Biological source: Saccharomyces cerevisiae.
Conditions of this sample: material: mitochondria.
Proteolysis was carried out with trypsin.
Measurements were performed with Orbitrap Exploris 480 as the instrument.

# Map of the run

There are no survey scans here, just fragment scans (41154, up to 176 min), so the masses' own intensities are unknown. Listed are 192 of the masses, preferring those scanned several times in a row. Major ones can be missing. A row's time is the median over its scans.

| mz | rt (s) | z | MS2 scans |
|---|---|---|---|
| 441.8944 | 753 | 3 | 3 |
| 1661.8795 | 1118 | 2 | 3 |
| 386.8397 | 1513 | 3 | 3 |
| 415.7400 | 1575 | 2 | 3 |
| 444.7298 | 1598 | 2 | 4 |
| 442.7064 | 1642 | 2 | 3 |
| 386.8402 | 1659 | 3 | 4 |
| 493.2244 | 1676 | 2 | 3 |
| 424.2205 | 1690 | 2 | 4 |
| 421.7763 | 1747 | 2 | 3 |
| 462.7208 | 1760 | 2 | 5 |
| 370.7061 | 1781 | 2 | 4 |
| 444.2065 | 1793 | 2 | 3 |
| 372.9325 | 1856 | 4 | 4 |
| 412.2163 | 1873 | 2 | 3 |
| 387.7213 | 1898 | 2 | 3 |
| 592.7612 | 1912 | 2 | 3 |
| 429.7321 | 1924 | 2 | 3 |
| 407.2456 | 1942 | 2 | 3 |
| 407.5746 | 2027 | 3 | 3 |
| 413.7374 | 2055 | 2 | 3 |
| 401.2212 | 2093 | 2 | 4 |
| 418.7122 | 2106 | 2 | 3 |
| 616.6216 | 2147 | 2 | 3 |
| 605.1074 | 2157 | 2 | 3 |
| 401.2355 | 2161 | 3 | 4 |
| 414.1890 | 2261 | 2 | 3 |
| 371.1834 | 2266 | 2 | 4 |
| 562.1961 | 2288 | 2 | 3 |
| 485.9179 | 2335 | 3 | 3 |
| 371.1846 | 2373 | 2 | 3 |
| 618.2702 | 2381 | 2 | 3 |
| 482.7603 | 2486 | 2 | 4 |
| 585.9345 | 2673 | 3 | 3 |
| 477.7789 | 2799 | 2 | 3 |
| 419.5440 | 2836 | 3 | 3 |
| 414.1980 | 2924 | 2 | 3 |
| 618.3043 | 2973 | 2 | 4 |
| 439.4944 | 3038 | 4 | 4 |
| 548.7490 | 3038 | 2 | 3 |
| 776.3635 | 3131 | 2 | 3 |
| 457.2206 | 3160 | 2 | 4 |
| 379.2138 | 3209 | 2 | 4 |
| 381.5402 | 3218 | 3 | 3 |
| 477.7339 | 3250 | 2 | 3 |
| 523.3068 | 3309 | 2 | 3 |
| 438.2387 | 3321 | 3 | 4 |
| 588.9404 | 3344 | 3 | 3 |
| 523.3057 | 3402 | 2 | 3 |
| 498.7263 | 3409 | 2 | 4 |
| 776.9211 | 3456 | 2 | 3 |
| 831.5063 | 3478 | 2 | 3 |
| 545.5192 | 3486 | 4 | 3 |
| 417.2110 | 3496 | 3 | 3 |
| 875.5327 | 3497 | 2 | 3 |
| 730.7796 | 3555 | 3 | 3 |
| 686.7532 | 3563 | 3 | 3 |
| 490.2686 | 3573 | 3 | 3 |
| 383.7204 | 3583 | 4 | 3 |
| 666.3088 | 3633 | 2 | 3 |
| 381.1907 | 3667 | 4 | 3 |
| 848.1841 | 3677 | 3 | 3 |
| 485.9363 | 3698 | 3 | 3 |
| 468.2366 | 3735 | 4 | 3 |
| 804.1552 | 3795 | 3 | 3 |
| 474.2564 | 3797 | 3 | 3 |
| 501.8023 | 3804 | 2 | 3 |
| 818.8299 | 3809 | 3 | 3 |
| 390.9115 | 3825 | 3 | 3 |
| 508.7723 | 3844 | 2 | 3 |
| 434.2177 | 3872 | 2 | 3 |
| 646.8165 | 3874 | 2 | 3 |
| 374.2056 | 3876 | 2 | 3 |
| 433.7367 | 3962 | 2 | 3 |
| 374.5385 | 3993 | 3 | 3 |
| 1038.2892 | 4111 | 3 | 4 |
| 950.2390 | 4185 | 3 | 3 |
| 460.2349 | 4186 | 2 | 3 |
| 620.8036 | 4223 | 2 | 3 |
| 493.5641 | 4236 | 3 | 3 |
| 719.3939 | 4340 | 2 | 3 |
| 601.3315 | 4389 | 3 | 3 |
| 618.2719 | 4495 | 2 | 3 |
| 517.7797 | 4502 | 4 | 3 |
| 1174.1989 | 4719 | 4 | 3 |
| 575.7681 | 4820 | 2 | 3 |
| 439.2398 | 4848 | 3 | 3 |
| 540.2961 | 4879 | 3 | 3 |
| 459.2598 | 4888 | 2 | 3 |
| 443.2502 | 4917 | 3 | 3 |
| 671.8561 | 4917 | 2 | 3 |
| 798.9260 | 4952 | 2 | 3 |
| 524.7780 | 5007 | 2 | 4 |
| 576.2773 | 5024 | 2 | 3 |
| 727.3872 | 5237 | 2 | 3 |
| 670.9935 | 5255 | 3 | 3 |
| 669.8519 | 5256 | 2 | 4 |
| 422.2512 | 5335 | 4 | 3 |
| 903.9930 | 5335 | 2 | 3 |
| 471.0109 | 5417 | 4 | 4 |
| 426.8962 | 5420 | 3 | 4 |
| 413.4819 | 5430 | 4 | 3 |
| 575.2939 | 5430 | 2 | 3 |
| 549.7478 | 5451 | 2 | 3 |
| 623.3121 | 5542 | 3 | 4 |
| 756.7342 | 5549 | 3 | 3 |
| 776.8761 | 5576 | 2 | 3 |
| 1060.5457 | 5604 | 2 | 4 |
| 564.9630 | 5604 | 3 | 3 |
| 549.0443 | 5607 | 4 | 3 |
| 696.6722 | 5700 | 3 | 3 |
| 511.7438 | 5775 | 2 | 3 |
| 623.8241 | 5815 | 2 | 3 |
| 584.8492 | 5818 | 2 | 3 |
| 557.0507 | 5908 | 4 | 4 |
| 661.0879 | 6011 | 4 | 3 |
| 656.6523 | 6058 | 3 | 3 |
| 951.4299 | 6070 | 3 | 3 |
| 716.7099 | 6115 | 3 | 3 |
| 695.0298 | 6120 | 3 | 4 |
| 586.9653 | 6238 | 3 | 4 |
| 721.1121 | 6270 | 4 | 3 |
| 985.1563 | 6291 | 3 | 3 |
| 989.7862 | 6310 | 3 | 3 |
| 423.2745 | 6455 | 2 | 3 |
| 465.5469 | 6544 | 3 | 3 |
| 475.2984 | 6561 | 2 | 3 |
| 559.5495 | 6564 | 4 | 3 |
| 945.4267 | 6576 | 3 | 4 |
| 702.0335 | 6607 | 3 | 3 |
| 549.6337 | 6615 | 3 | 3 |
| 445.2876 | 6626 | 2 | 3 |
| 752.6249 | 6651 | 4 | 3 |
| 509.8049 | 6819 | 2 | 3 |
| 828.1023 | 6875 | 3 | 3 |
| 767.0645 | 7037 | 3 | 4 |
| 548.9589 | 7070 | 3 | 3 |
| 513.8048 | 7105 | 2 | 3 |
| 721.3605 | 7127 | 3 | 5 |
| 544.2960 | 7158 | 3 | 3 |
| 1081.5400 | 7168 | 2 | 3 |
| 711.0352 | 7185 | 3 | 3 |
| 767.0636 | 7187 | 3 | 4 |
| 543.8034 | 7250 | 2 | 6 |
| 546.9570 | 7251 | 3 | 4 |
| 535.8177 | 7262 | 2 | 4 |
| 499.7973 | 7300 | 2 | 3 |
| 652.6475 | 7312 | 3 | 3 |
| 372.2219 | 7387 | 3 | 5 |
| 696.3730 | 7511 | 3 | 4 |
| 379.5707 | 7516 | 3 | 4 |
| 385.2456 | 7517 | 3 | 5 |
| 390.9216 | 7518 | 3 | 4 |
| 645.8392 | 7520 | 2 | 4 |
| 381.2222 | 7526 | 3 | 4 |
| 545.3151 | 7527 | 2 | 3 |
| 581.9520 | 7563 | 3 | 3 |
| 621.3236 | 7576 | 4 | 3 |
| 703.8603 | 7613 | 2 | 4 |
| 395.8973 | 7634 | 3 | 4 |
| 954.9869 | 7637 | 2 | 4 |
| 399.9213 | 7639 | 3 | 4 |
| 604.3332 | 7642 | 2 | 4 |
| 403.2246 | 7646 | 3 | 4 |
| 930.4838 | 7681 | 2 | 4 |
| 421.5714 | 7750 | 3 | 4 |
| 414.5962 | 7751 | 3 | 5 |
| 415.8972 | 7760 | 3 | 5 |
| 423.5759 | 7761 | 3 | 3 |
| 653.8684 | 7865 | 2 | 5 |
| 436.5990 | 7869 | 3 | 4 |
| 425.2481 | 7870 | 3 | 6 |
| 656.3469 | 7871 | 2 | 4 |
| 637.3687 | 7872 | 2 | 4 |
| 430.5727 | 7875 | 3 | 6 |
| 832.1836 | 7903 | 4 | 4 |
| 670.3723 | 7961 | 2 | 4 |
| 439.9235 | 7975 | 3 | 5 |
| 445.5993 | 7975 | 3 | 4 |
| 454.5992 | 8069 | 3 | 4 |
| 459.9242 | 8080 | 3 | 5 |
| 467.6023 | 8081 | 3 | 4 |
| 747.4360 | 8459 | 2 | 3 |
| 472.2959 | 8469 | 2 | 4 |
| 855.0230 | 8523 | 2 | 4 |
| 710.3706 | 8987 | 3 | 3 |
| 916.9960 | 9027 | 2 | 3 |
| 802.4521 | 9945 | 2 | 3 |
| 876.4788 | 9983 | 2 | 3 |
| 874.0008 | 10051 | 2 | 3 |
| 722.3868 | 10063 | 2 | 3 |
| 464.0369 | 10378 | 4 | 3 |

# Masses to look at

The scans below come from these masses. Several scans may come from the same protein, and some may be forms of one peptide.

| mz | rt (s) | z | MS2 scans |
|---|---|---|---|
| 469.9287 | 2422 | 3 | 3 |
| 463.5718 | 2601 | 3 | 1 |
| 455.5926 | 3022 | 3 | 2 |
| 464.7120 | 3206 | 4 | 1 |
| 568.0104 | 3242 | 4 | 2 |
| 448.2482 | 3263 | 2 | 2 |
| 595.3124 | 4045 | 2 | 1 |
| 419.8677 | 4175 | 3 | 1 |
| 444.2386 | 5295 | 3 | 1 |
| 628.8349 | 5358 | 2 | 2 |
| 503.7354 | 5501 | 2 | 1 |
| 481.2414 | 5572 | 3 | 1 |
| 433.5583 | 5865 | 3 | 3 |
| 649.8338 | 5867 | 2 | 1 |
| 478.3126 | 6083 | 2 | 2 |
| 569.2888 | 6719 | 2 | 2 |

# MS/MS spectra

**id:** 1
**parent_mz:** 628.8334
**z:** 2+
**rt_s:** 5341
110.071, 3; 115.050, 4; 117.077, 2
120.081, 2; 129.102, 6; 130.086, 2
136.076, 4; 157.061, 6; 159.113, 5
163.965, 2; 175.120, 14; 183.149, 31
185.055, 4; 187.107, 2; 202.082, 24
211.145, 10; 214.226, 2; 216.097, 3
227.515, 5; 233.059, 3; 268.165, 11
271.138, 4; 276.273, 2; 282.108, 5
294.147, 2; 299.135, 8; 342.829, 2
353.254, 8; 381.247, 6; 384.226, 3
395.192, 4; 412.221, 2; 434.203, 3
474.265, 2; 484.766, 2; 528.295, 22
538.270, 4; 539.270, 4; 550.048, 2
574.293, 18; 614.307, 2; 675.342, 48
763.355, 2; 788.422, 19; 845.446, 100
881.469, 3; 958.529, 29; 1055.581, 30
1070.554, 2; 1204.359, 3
Plausible peptides:
  SNPLGITGNLDR (confidence 0.99)
Protein: Intron-encoded RNA maturase bI4 (BI4, P03879) (or a close relative)
Explained peaks:
mz,ion
175.120,y1
183.149,int PL-CO
185.055,b2-NH3
202.082,b2
211.145,int PL
268.165,int PLG
271.138,a3
282.108,b3-NH3
299.135,b3
381.247,int PLGI
384.226,a4
395.192,b4-NH3
412.221,b4
528.295,y10++
574.293,y5
675.342,y6
788.422,y7
845.446,y8
958.529,y9
1055.581,y10

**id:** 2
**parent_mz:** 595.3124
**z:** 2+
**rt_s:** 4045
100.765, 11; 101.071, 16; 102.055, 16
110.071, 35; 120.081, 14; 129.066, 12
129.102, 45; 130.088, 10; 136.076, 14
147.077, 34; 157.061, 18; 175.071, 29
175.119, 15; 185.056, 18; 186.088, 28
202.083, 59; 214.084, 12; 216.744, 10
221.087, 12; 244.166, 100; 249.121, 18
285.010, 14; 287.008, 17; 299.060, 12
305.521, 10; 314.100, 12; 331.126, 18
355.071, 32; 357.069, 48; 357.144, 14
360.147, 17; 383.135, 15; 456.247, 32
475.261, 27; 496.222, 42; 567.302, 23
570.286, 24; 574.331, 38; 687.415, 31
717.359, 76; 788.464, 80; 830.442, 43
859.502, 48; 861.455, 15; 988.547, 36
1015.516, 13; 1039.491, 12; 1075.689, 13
Plausible peptides:
  SNEATLVNSVR (confidence 0.99)
Protein: Peroxisomal biogenesis factor 8 (PEX8, P53248)
Explained peaks:
mz,ion
102.055,immonium E
175.119,y1
185.056,b2-NH3
202.083,b2
314.100,b3-NH3
331.126,b3
475.261,y4
574.331,y5
687.415,y6
788.464,y7
859.502,y8
988.547,y9
1015.516,b10

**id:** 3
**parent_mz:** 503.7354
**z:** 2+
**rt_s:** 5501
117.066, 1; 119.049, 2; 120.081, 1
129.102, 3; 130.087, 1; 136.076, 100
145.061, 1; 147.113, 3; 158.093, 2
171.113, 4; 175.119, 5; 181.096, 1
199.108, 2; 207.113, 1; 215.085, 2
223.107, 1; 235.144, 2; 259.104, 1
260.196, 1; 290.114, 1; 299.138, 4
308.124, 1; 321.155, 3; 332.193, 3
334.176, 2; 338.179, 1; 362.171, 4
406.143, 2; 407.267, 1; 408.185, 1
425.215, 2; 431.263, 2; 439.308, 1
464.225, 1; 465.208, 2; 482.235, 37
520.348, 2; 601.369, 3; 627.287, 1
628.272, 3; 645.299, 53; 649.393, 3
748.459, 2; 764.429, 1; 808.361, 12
Plausible peptides:
  (fo)-GLYYGSYR (confidence 0.90)
Protein: Intron-encoded RNA maturase bI4 (BI4, P03879) (or a close relative)
Explained peaks:
mz,ion
117.066,int GS-CO
136.076,immonium Y
145.061,int GS
158.093,y1-NH3
171.113,a2
175.119,y1
181.096,b2-H2O
199.108,b2
290.114,int YGS-H2O
308.124,int YGS
321.155,y2-NH3
334.176,a3
338.179,y2
362.171,b3
408.185,y3-NH3
425.215,y3
464.225,y4-H2O
465.208,y4-NH3
482.235,y4
627.287,y5-H2O
628.272,y5-NH3
645.299,y5
808.361,y6

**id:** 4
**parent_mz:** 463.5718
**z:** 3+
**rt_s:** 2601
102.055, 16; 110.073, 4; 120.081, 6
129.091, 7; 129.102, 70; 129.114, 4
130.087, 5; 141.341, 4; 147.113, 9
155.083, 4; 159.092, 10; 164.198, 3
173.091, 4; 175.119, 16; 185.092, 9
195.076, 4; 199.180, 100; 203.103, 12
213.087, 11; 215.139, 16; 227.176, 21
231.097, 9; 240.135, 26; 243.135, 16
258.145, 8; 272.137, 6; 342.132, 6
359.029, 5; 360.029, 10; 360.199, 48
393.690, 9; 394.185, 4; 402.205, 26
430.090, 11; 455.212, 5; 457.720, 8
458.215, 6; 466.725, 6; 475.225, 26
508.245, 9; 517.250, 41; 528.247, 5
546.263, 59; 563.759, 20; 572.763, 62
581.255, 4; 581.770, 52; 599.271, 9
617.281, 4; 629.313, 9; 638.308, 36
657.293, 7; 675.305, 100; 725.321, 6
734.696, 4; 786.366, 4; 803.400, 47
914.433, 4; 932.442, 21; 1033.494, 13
Plausible peptides:
  LLETEKEADANR (confidence 0.99)
Protein: Protein SCO2, mitochondrial (SCO2, P38072)
Explained peaks:
mz,ion
102.055,immonium E
129.114,immonium R
175.119,y1
199.180,a2
203.103,int ET-CO
213.087,int ET-H2O
215.139,int LE-CO
227.176,b2
231.097,int ET
240.135,int EK-H2O
243.135,int LE
258.145,int EK
272.137,y2-NH3
360.199,y3
393.690,y7-NH3++
402.205,y7++
457.720,y8-H2O++
458.215,y8-NH3++
466.725,y8++
475.225,y4
508.245,y9-H2O++
517.250,y9++
528.247,y5-H2O
546.263,y5
572.763,y10-H2O++
581.770,y10++
638.308,y11++
657.293,y6-H2O
675.305,y6
786.366,y7-NH3
803.400,y7
914.433,y8-H2O
932.442,y8
1033.494,y9

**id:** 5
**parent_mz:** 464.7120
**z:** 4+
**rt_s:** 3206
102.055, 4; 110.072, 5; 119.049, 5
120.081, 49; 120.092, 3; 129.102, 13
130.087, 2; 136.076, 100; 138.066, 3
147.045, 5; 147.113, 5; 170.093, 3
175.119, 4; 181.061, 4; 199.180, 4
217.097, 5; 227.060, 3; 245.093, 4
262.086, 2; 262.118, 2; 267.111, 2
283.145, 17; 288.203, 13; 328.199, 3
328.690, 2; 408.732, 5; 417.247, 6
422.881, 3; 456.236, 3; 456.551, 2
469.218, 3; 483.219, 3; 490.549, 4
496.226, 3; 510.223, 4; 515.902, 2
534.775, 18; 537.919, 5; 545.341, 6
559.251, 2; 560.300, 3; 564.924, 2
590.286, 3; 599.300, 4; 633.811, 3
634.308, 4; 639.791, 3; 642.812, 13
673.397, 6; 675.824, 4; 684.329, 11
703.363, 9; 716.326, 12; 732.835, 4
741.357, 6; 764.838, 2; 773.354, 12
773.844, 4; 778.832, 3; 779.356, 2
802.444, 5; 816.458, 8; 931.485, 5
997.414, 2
Plausible peptides:
  YFNM(ox)SEHEEQKELR (confidence 0.99)
Protein: Protein PET117, mitochondrial (PET117, Q02771)
Explained peaks:
mz,ion
102.055,immonium E
110.072,immonium H
120.081,immonium F
136.076,immonium Y
175.119,y1
262.086,int NM(ox)
262.118,int FN
267.111,int EH
283.145,a2
288.203,y2
328.199,y5-H2O++
328.690,y5-NH3++
417.247,y3
515.902,y12+++
534.775,y8++
545.341,y4
564.924,y13+++
590.286,y9-H2O++
599.300,y9++
633.811,y10-H2O++
634.308,y10-NH3++
642.812,y10++
673.397,y5
684.329,y11-CH4SO++
716.326,y11++
741.357,y12-CH4SO++
764.838,y12-NH3++
773.354,y12++
802.444,y6
931.485,y7

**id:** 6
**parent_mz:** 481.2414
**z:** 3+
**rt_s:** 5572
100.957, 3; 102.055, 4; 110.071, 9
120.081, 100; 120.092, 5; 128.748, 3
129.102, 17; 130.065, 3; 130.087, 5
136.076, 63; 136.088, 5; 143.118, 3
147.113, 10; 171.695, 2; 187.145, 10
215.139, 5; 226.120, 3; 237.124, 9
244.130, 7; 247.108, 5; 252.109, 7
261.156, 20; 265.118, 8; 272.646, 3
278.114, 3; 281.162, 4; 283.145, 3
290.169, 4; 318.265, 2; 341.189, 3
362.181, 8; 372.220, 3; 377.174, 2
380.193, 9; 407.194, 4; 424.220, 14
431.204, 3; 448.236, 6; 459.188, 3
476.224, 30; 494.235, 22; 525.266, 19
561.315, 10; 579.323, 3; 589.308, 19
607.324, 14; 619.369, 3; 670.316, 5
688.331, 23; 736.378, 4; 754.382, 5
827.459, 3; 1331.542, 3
Plausible peptides:
  ELHNIFYTYNK (confidence 0.99)
Protein: Intron-encoded RNA maturase bI4 (BI4, P03879)
Explained peaks:
mz,ion
102.055,a1
110.071,immonium H
120.081,immonium F
129.102,y1-H2O
130.087,y1-NH3
136.076,immonium Y
147.113,y1
215.139,a2
237.124,int YT-CO
244.130,y2-NH3
247.108,int YT-H2O
252.109,int HN
261.156,y2
265.118,int YT
278.114,int YN
362.181,b3-H2O
380.193,b3
407.194,y3-NH3
424.220,y3
476.224,b4-H2O
494.235,b4
525.266,y4
579.323,a5
589.308,b5-H2O
607.324,b5
670.316,y5-H2O
688.331,y5
736.378,b6-H2O
754.382,b6

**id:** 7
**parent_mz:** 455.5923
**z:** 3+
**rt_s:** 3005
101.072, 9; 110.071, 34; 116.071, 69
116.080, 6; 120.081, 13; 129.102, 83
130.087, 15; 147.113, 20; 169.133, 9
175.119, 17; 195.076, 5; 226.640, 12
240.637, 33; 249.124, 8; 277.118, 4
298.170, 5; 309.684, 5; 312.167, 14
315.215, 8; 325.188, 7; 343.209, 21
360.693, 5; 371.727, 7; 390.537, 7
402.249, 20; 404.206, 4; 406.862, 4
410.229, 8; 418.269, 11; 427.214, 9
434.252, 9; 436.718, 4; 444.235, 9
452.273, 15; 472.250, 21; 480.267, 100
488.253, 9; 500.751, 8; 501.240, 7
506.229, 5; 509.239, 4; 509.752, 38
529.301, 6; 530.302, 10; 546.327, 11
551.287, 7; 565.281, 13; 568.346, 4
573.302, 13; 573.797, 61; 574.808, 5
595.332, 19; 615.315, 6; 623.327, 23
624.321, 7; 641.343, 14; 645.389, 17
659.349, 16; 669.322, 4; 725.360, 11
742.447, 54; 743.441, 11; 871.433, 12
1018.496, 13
Plausible peptides:
  RSVHE(me)PVQTGLK (confidence 0.90)
Protein: ATP synthase subunit alpha, mitochondrial (ATP1, P07251)
Explained peaks:
mz,ion
101.072,immonium Q
110.071,immonium H
129.102,y1-H2O
130.087,y1-NH3
147.113,y1
240.637,b4++
312.167,b5++
315.215,a3
325.188,int PVQ
343.209,b3
360.693,b6++
371.727,y7++
410.229,b7++
418.269,y4
434.252,y8-H2O++
452.273,a4
480.267,b4
529.301,y5-NH3
546.327,y5
595.332,a5
623.327,b5
645.389,y6
742.447,y7

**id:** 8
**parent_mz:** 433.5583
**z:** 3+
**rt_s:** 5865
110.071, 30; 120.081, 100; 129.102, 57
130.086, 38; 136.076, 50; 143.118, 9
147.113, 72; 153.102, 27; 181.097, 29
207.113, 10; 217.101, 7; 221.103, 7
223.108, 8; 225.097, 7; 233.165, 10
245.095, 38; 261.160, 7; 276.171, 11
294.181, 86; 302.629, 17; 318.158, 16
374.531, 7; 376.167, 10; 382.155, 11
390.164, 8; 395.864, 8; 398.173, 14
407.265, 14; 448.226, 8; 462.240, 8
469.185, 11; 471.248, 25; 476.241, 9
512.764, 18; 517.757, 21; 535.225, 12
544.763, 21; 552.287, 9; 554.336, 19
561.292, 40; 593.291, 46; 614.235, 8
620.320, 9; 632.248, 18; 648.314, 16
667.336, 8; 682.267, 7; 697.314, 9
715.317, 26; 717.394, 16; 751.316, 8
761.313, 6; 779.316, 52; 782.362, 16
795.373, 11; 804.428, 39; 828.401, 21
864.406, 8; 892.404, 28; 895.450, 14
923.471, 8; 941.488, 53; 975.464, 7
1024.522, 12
Plausible peptides:
  IPM(ox)HSYFIFK (confidence 0.99)
Protein: Intron-encoded RNA maturase bI4 (BI4, P03879) (or a close relative)
Explained peaks:
mz,ion
110.071,immonium H
120.081,immonium F
129.102,y1-H2O
130.086,y1-NH3
136.076,immonium Y
147.113,y1
217.101,int PM(ox)-CO
225.097,int HS
233.165,int FI-CO
245.095,int PM(ox)
261.160,int FI
276.171,y2-H2O
294.181,y2
382.155,int PM(ox)H
395.864,y9+++
398.173,int SYF
407.265,y3
462.240,y7-H2O++
469.185,int PM(ox)HS
471.248,y7++
512.764,y8-CH4SO++
544.763,y8++
554.336,y4
561.292,y9-CH4SO++
593.291,y9++
632.248,int PM(ox)HSY
717.394,y5
779.316,int PM(ox)HSYF
804.428,y6
828.401,b7-CH4SO
864.406,a7
892.404,b7
923.471,y7-H2O
941.488,y7
1024.522,y8-CH4SO

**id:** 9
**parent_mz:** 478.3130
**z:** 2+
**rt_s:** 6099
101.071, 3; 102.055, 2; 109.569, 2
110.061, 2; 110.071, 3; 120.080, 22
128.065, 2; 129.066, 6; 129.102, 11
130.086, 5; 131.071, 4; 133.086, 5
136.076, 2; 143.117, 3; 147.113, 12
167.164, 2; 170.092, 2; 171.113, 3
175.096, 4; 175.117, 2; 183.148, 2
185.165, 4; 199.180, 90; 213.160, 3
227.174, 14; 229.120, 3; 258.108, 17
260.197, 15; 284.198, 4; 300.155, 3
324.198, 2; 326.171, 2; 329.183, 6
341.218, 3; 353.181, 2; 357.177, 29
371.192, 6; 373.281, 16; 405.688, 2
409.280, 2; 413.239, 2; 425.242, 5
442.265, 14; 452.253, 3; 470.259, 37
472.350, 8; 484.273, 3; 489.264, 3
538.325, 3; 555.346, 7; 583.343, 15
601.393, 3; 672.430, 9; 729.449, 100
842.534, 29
Plausible peptides:
  LINEILLK (confidence 0.90)
Protein: Mediator of RNA polymerase II transcription subunit 14 (RGR1, P19263)
Explained peaks:
mz,ion
102.055,immonium E
129.102,y1-H2O
130.086,y1-NH3
147.113,y1
199.180,a2
227.174,b2
260.197,y2
341.218,b3
357.177,int INE
373.281,y3
442.265,a4
452.253,b4-H2O
470.259,b4
555.346,a5
583.343,b5
729.449,y6
842.534,y7

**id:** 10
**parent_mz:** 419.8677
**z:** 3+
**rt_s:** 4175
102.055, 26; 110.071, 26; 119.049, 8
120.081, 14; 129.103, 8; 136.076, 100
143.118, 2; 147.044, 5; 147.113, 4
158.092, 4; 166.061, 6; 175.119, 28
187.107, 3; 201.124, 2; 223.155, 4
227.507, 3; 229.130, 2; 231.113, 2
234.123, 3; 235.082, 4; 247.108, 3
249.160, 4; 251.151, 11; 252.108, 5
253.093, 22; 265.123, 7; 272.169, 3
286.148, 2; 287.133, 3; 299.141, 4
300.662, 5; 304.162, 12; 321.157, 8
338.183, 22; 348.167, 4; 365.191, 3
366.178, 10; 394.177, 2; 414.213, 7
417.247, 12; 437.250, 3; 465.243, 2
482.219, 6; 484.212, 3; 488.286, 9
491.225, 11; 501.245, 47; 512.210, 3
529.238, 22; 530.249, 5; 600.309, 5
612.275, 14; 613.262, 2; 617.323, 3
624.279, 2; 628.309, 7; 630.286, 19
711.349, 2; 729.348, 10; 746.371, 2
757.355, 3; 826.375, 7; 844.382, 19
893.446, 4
Plausible peptides:
  YLHDVEYYR (confidence 0.99)
Protein: Intron-encoded RNA maturase bI4 (BI4, P03879)
Explained peaks:
mz,ion
102.055,immonium E
110.071,immonium H
136.076,immonium Y
158.092,y1-NH3
175.119,y1
223.155,int LH-CO
249.160,a2
251.151,int LH
253.093,int HD
265.123,b4++
321.157,y2-NH3
338.183,y2
366.178,int LHD
414.213,b3
465.243,int LHDV
482.219,y7-H2O++
491.225,y7++
501.245,y3
529.238,b4
600.309,a5
612.275,y4-H2O
613.262,y4-NH3
628.309,b5
630.286,y4
711.349,y5-H2O
729.348,y5
757.355,b6
826.375,y6-H2O
844.382,y6

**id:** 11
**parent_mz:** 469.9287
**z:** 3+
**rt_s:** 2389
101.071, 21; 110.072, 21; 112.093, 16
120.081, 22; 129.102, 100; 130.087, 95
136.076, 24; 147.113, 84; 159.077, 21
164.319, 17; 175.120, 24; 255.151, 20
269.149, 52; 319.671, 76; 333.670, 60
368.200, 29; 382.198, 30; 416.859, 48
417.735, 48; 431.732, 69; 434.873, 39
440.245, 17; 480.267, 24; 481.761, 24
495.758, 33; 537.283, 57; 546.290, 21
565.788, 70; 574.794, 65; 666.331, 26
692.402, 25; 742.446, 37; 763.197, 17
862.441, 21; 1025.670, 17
Compared with scan 7, this peptide measures about 43.01 Da heavier. The peaks in common include scan 7's y1 and y7. Moved by the same mass, divided by the ion's charge: scan 7's b5 to 666.331, b5++ to 333.670, b6++ to 382.198, b7++ to 431.732.
Plausible peptides:
  RSVH(cam)EPVQTGLK (confidence 0.50)
  (cam)-RSVHEPVQTGLK (confidence 0.20)
Positional isomers that this scan does not fully resolve.
Protein: ATP synthase subunit alpha, mitochondrial (ATP1, P07251), if the peptide is right
Explained peaks (top candidate):
mz,ion
101.071,immonium Q
110.072,immonium H
129.102,y1-H2O
130.087,y1-NH3
147.113,y1
159.077,int TG
269.149,b4++
333.670,b5++
382.198,b6++
431.732,b7++
495.758,b8++
537.283,b4
546.290,b9++
565.788,b10-H2O++
574.794,b10++
666.331,b5
742.446,y7

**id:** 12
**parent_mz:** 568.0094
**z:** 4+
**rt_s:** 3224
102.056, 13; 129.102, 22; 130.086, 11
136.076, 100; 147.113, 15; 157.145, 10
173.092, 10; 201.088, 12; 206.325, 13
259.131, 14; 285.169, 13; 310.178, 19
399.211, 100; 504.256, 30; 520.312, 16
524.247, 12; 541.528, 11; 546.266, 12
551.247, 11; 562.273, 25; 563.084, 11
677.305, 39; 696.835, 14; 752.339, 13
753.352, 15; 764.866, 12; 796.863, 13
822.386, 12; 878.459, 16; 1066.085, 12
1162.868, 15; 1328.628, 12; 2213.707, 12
Plausible peptides:
  RGANYDAEEM(ox)THDDKPLYK (confidence 0.99)
Protein: High-affinity hexose transporter HXT7 (HXT7, P39004)
Explained peaks:
mz,ion
102.056,immonium E
129.102,y1-H2O
130.086,y1-NH3
136.076,immonium Y
147.113,y1
173.092,int AE-CO
201.088,int AE
285.169,b3
310.178,y2
399.211,b4
520.312,y4
562.273,b5
677.305,b6
696.835,y11++
752.339,y12-H2O++
764.866,y13-CH4SO++
796.863,y13++
878.459,y7

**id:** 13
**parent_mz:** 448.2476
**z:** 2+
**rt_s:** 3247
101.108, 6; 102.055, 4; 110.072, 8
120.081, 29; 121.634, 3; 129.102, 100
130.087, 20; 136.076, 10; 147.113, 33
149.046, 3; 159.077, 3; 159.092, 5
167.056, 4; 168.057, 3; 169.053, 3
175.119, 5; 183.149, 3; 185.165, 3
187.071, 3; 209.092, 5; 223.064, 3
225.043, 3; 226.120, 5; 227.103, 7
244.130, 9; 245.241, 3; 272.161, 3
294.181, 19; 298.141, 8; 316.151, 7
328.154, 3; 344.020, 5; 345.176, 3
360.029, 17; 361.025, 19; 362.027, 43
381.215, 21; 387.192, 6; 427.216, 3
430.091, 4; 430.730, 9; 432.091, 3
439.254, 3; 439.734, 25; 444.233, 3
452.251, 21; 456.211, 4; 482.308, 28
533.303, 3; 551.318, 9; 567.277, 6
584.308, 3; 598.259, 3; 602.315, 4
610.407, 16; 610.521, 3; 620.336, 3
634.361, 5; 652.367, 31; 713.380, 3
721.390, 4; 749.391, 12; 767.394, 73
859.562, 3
Plausible peptides:
  KDTVASFK (confidence 0.99)
Protein: ATP synthase subunit beta, mitochondrial (ATP2, P00830)
Explained peaks:
mz,ion
101.108,a1
120.081,immonium F
129.102,y1-H2O
130.087,y1-NH3
147.113,y1
159.077,int AS
226.120,b2-H2O
227.103,b2-NH3
244.130,b2
272.161,int TVA
294.181,y2
298.141,int DTV-H2O
316.151,int DTV
328.154,b3-NH3
345.176,b3
381.215,y3
427.216,b4-NH3
439.734,parent-NH3++
452.251,y4
533.303,y5-H2O
551.318,y5
584.308,b6-H2O
602.315,b6
634.361,y6-H2O
652.367,y6
721.390,a7
749.391,b7
767.394,y7

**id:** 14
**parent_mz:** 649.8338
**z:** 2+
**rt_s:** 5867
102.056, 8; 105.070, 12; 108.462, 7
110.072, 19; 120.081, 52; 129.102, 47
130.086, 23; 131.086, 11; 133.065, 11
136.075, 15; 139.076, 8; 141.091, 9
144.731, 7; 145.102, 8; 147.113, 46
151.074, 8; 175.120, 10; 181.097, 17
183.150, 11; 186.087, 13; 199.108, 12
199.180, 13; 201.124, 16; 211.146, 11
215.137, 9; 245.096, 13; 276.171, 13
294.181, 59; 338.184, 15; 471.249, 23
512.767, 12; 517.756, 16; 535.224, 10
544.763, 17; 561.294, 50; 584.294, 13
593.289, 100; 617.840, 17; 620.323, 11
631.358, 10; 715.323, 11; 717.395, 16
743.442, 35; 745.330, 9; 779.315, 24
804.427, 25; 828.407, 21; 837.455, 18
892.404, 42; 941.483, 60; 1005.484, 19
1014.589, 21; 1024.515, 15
The same neutral mass as scan 8, at another charge and at about the same time. The peaks in common include that scan's y1, y2, y5, y6, y7, y7++, y8++ and y9++.
Plausible peptides:
  IPM(ox)HSYFIFK (confidence 0.99)
Protein: Intron-encoded RNA maturase bI4 (BI4, P03879) (or a close relative)
Explained peaks:
mz,ion
110.072,immonium H
120.081,immonium F
129.102,y1-H2O
130.086,y1-NH3
136.075,immonium Y
147.113,y1
183.150,a2
211.146,b2
245.096,int PM(ox)
276.171,y2-H2O
294.181,y2
471.249,y7++
512.767,y8-CH4SO++
544.763,y8++
561.294,y9-CH4SO++
593.289,y9++
717.395,y5
745.330,b6
779.315,int PM(ox)HSYF
804.427,y6
828.407,b7-CH4SO
892.404,b7
941.483,y7
1005.484,b8

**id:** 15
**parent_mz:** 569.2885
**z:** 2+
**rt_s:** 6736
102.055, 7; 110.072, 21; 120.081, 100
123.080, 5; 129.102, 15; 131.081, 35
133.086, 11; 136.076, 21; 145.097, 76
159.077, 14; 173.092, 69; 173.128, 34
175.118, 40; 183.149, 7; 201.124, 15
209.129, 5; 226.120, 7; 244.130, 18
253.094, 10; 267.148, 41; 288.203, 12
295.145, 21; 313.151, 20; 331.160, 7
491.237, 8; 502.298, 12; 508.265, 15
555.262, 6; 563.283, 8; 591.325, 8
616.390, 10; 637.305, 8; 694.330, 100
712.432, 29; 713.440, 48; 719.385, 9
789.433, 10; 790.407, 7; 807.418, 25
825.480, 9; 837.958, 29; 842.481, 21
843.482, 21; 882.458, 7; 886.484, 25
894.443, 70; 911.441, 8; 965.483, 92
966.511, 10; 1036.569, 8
Plausible peptides:
  TAASIGEWFR (confidence 0.99)
Protein: ATP synthase subunit alpha, mitochondrial (ATP1, P07251)
Explained peaks:
mz,ion
102.055,immonium E
120.081,immonium F
131.081,int AS-CO
145.097,a2
159.077,int AS
173.092,b2
173.128,int SI-CO
175.118,y1
201.124,int SI
226.120,b3-H2O
244.130,b3
313.151,b4-H2O
331.160,b4
491.237,y3-NH3
508.265,y3
637.305,y4
694.330,y5
807.418,y6
894.443,y7
965.483,y8

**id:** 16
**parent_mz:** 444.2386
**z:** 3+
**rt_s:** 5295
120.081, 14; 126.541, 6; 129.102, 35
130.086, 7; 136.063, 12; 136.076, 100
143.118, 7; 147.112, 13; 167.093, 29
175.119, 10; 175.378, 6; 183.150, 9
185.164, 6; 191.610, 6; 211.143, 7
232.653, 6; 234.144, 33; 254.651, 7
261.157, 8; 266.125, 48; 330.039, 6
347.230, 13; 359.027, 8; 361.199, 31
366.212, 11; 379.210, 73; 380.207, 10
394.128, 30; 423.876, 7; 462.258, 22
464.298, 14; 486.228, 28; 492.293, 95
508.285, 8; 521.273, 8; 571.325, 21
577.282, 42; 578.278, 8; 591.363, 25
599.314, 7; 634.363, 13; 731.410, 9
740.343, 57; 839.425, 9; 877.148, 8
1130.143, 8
Plausible peptides:
  H(cam)ALIVYDDLSK (confidence 0.60)
  (cam)-HALIVYDDLSK (confidence 0.15)
Positional isomers that this scan does not fully resolve.
Protein: ATP synthase subunit alpha, mitochondrial (ATP1, P07251), if the peptide is right
Explained peaks (top candidate):
mz,ion
129.102,y1-H2O
130.086,y1-NH3
136.076,immonium Y
147.112,y1
167.093,a1
234.144,y2
266.125,b2
347.230,y3
361.199,b3-H2O
379.210,b3
462.258,y4
464.298,a4
492.293,b4
577.282,y5
591.363,b5
740.343,y6
839.425,y7

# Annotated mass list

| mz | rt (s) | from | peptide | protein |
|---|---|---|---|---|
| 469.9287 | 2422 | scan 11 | RSVH(cam)EPVQTGLK (uncertain) | ATP1, if the peptide is right |
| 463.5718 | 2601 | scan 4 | LLETEKEADANR | SCO2 |
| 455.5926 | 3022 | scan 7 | RSVHE(me)PVQTGLK | ATP1 |
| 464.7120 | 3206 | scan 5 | YFNM(ox)SEHEEQKELR | PET117 |
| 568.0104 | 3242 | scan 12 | RGANYDAEEM(ox)THDDKPLYK | HXT7 |
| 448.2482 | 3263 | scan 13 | KDTVASFK | ATP2 |
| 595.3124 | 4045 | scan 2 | SNEATLVNSVR | PEX8 |
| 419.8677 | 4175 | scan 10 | YLHDVEYYR | BI4 |
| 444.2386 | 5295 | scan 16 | H(cam)ALIVYDDLSK (uncertain) | ATP1, if the peptide is right |
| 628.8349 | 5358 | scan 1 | SNPLGITGNLDR | BI4 (or a close relative) |
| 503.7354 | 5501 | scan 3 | (fo)-GLYYGSYR | BI4 (or a close relative) |
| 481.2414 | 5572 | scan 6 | ELHNIFYTYNK | BI4 |
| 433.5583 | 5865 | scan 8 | IPM(ox)HSYFIFK | BI4 (or a close relative) |
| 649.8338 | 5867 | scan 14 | IPM(ox)HSYFIFK | BI4 (or a close relative) |
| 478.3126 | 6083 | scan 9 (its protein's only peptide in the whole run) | LINEILLK | RGR1 (rests on one peptide) |
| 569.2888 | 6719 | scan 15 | TAASIGEWFR | ATP1 |

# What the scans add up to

- Scans 1, 3, 6, 8, 10 and 14: 5 peptides of Intron-encoded RNA maturase bI4 (BI4, P03879). These scans cover residues 100-107, 207-228, 546-554 and 579-589 of its 638 residues. 3 of the peptides could also come from a close relative.
- Scans 7 and 15: 2 peptides of ATP synthase subunit alpha, mitochondrial (ATP1, P07251). These scans cover residues 177-188 and 286-295 of its 545 residues. Scans 11 and 16 may belong here too.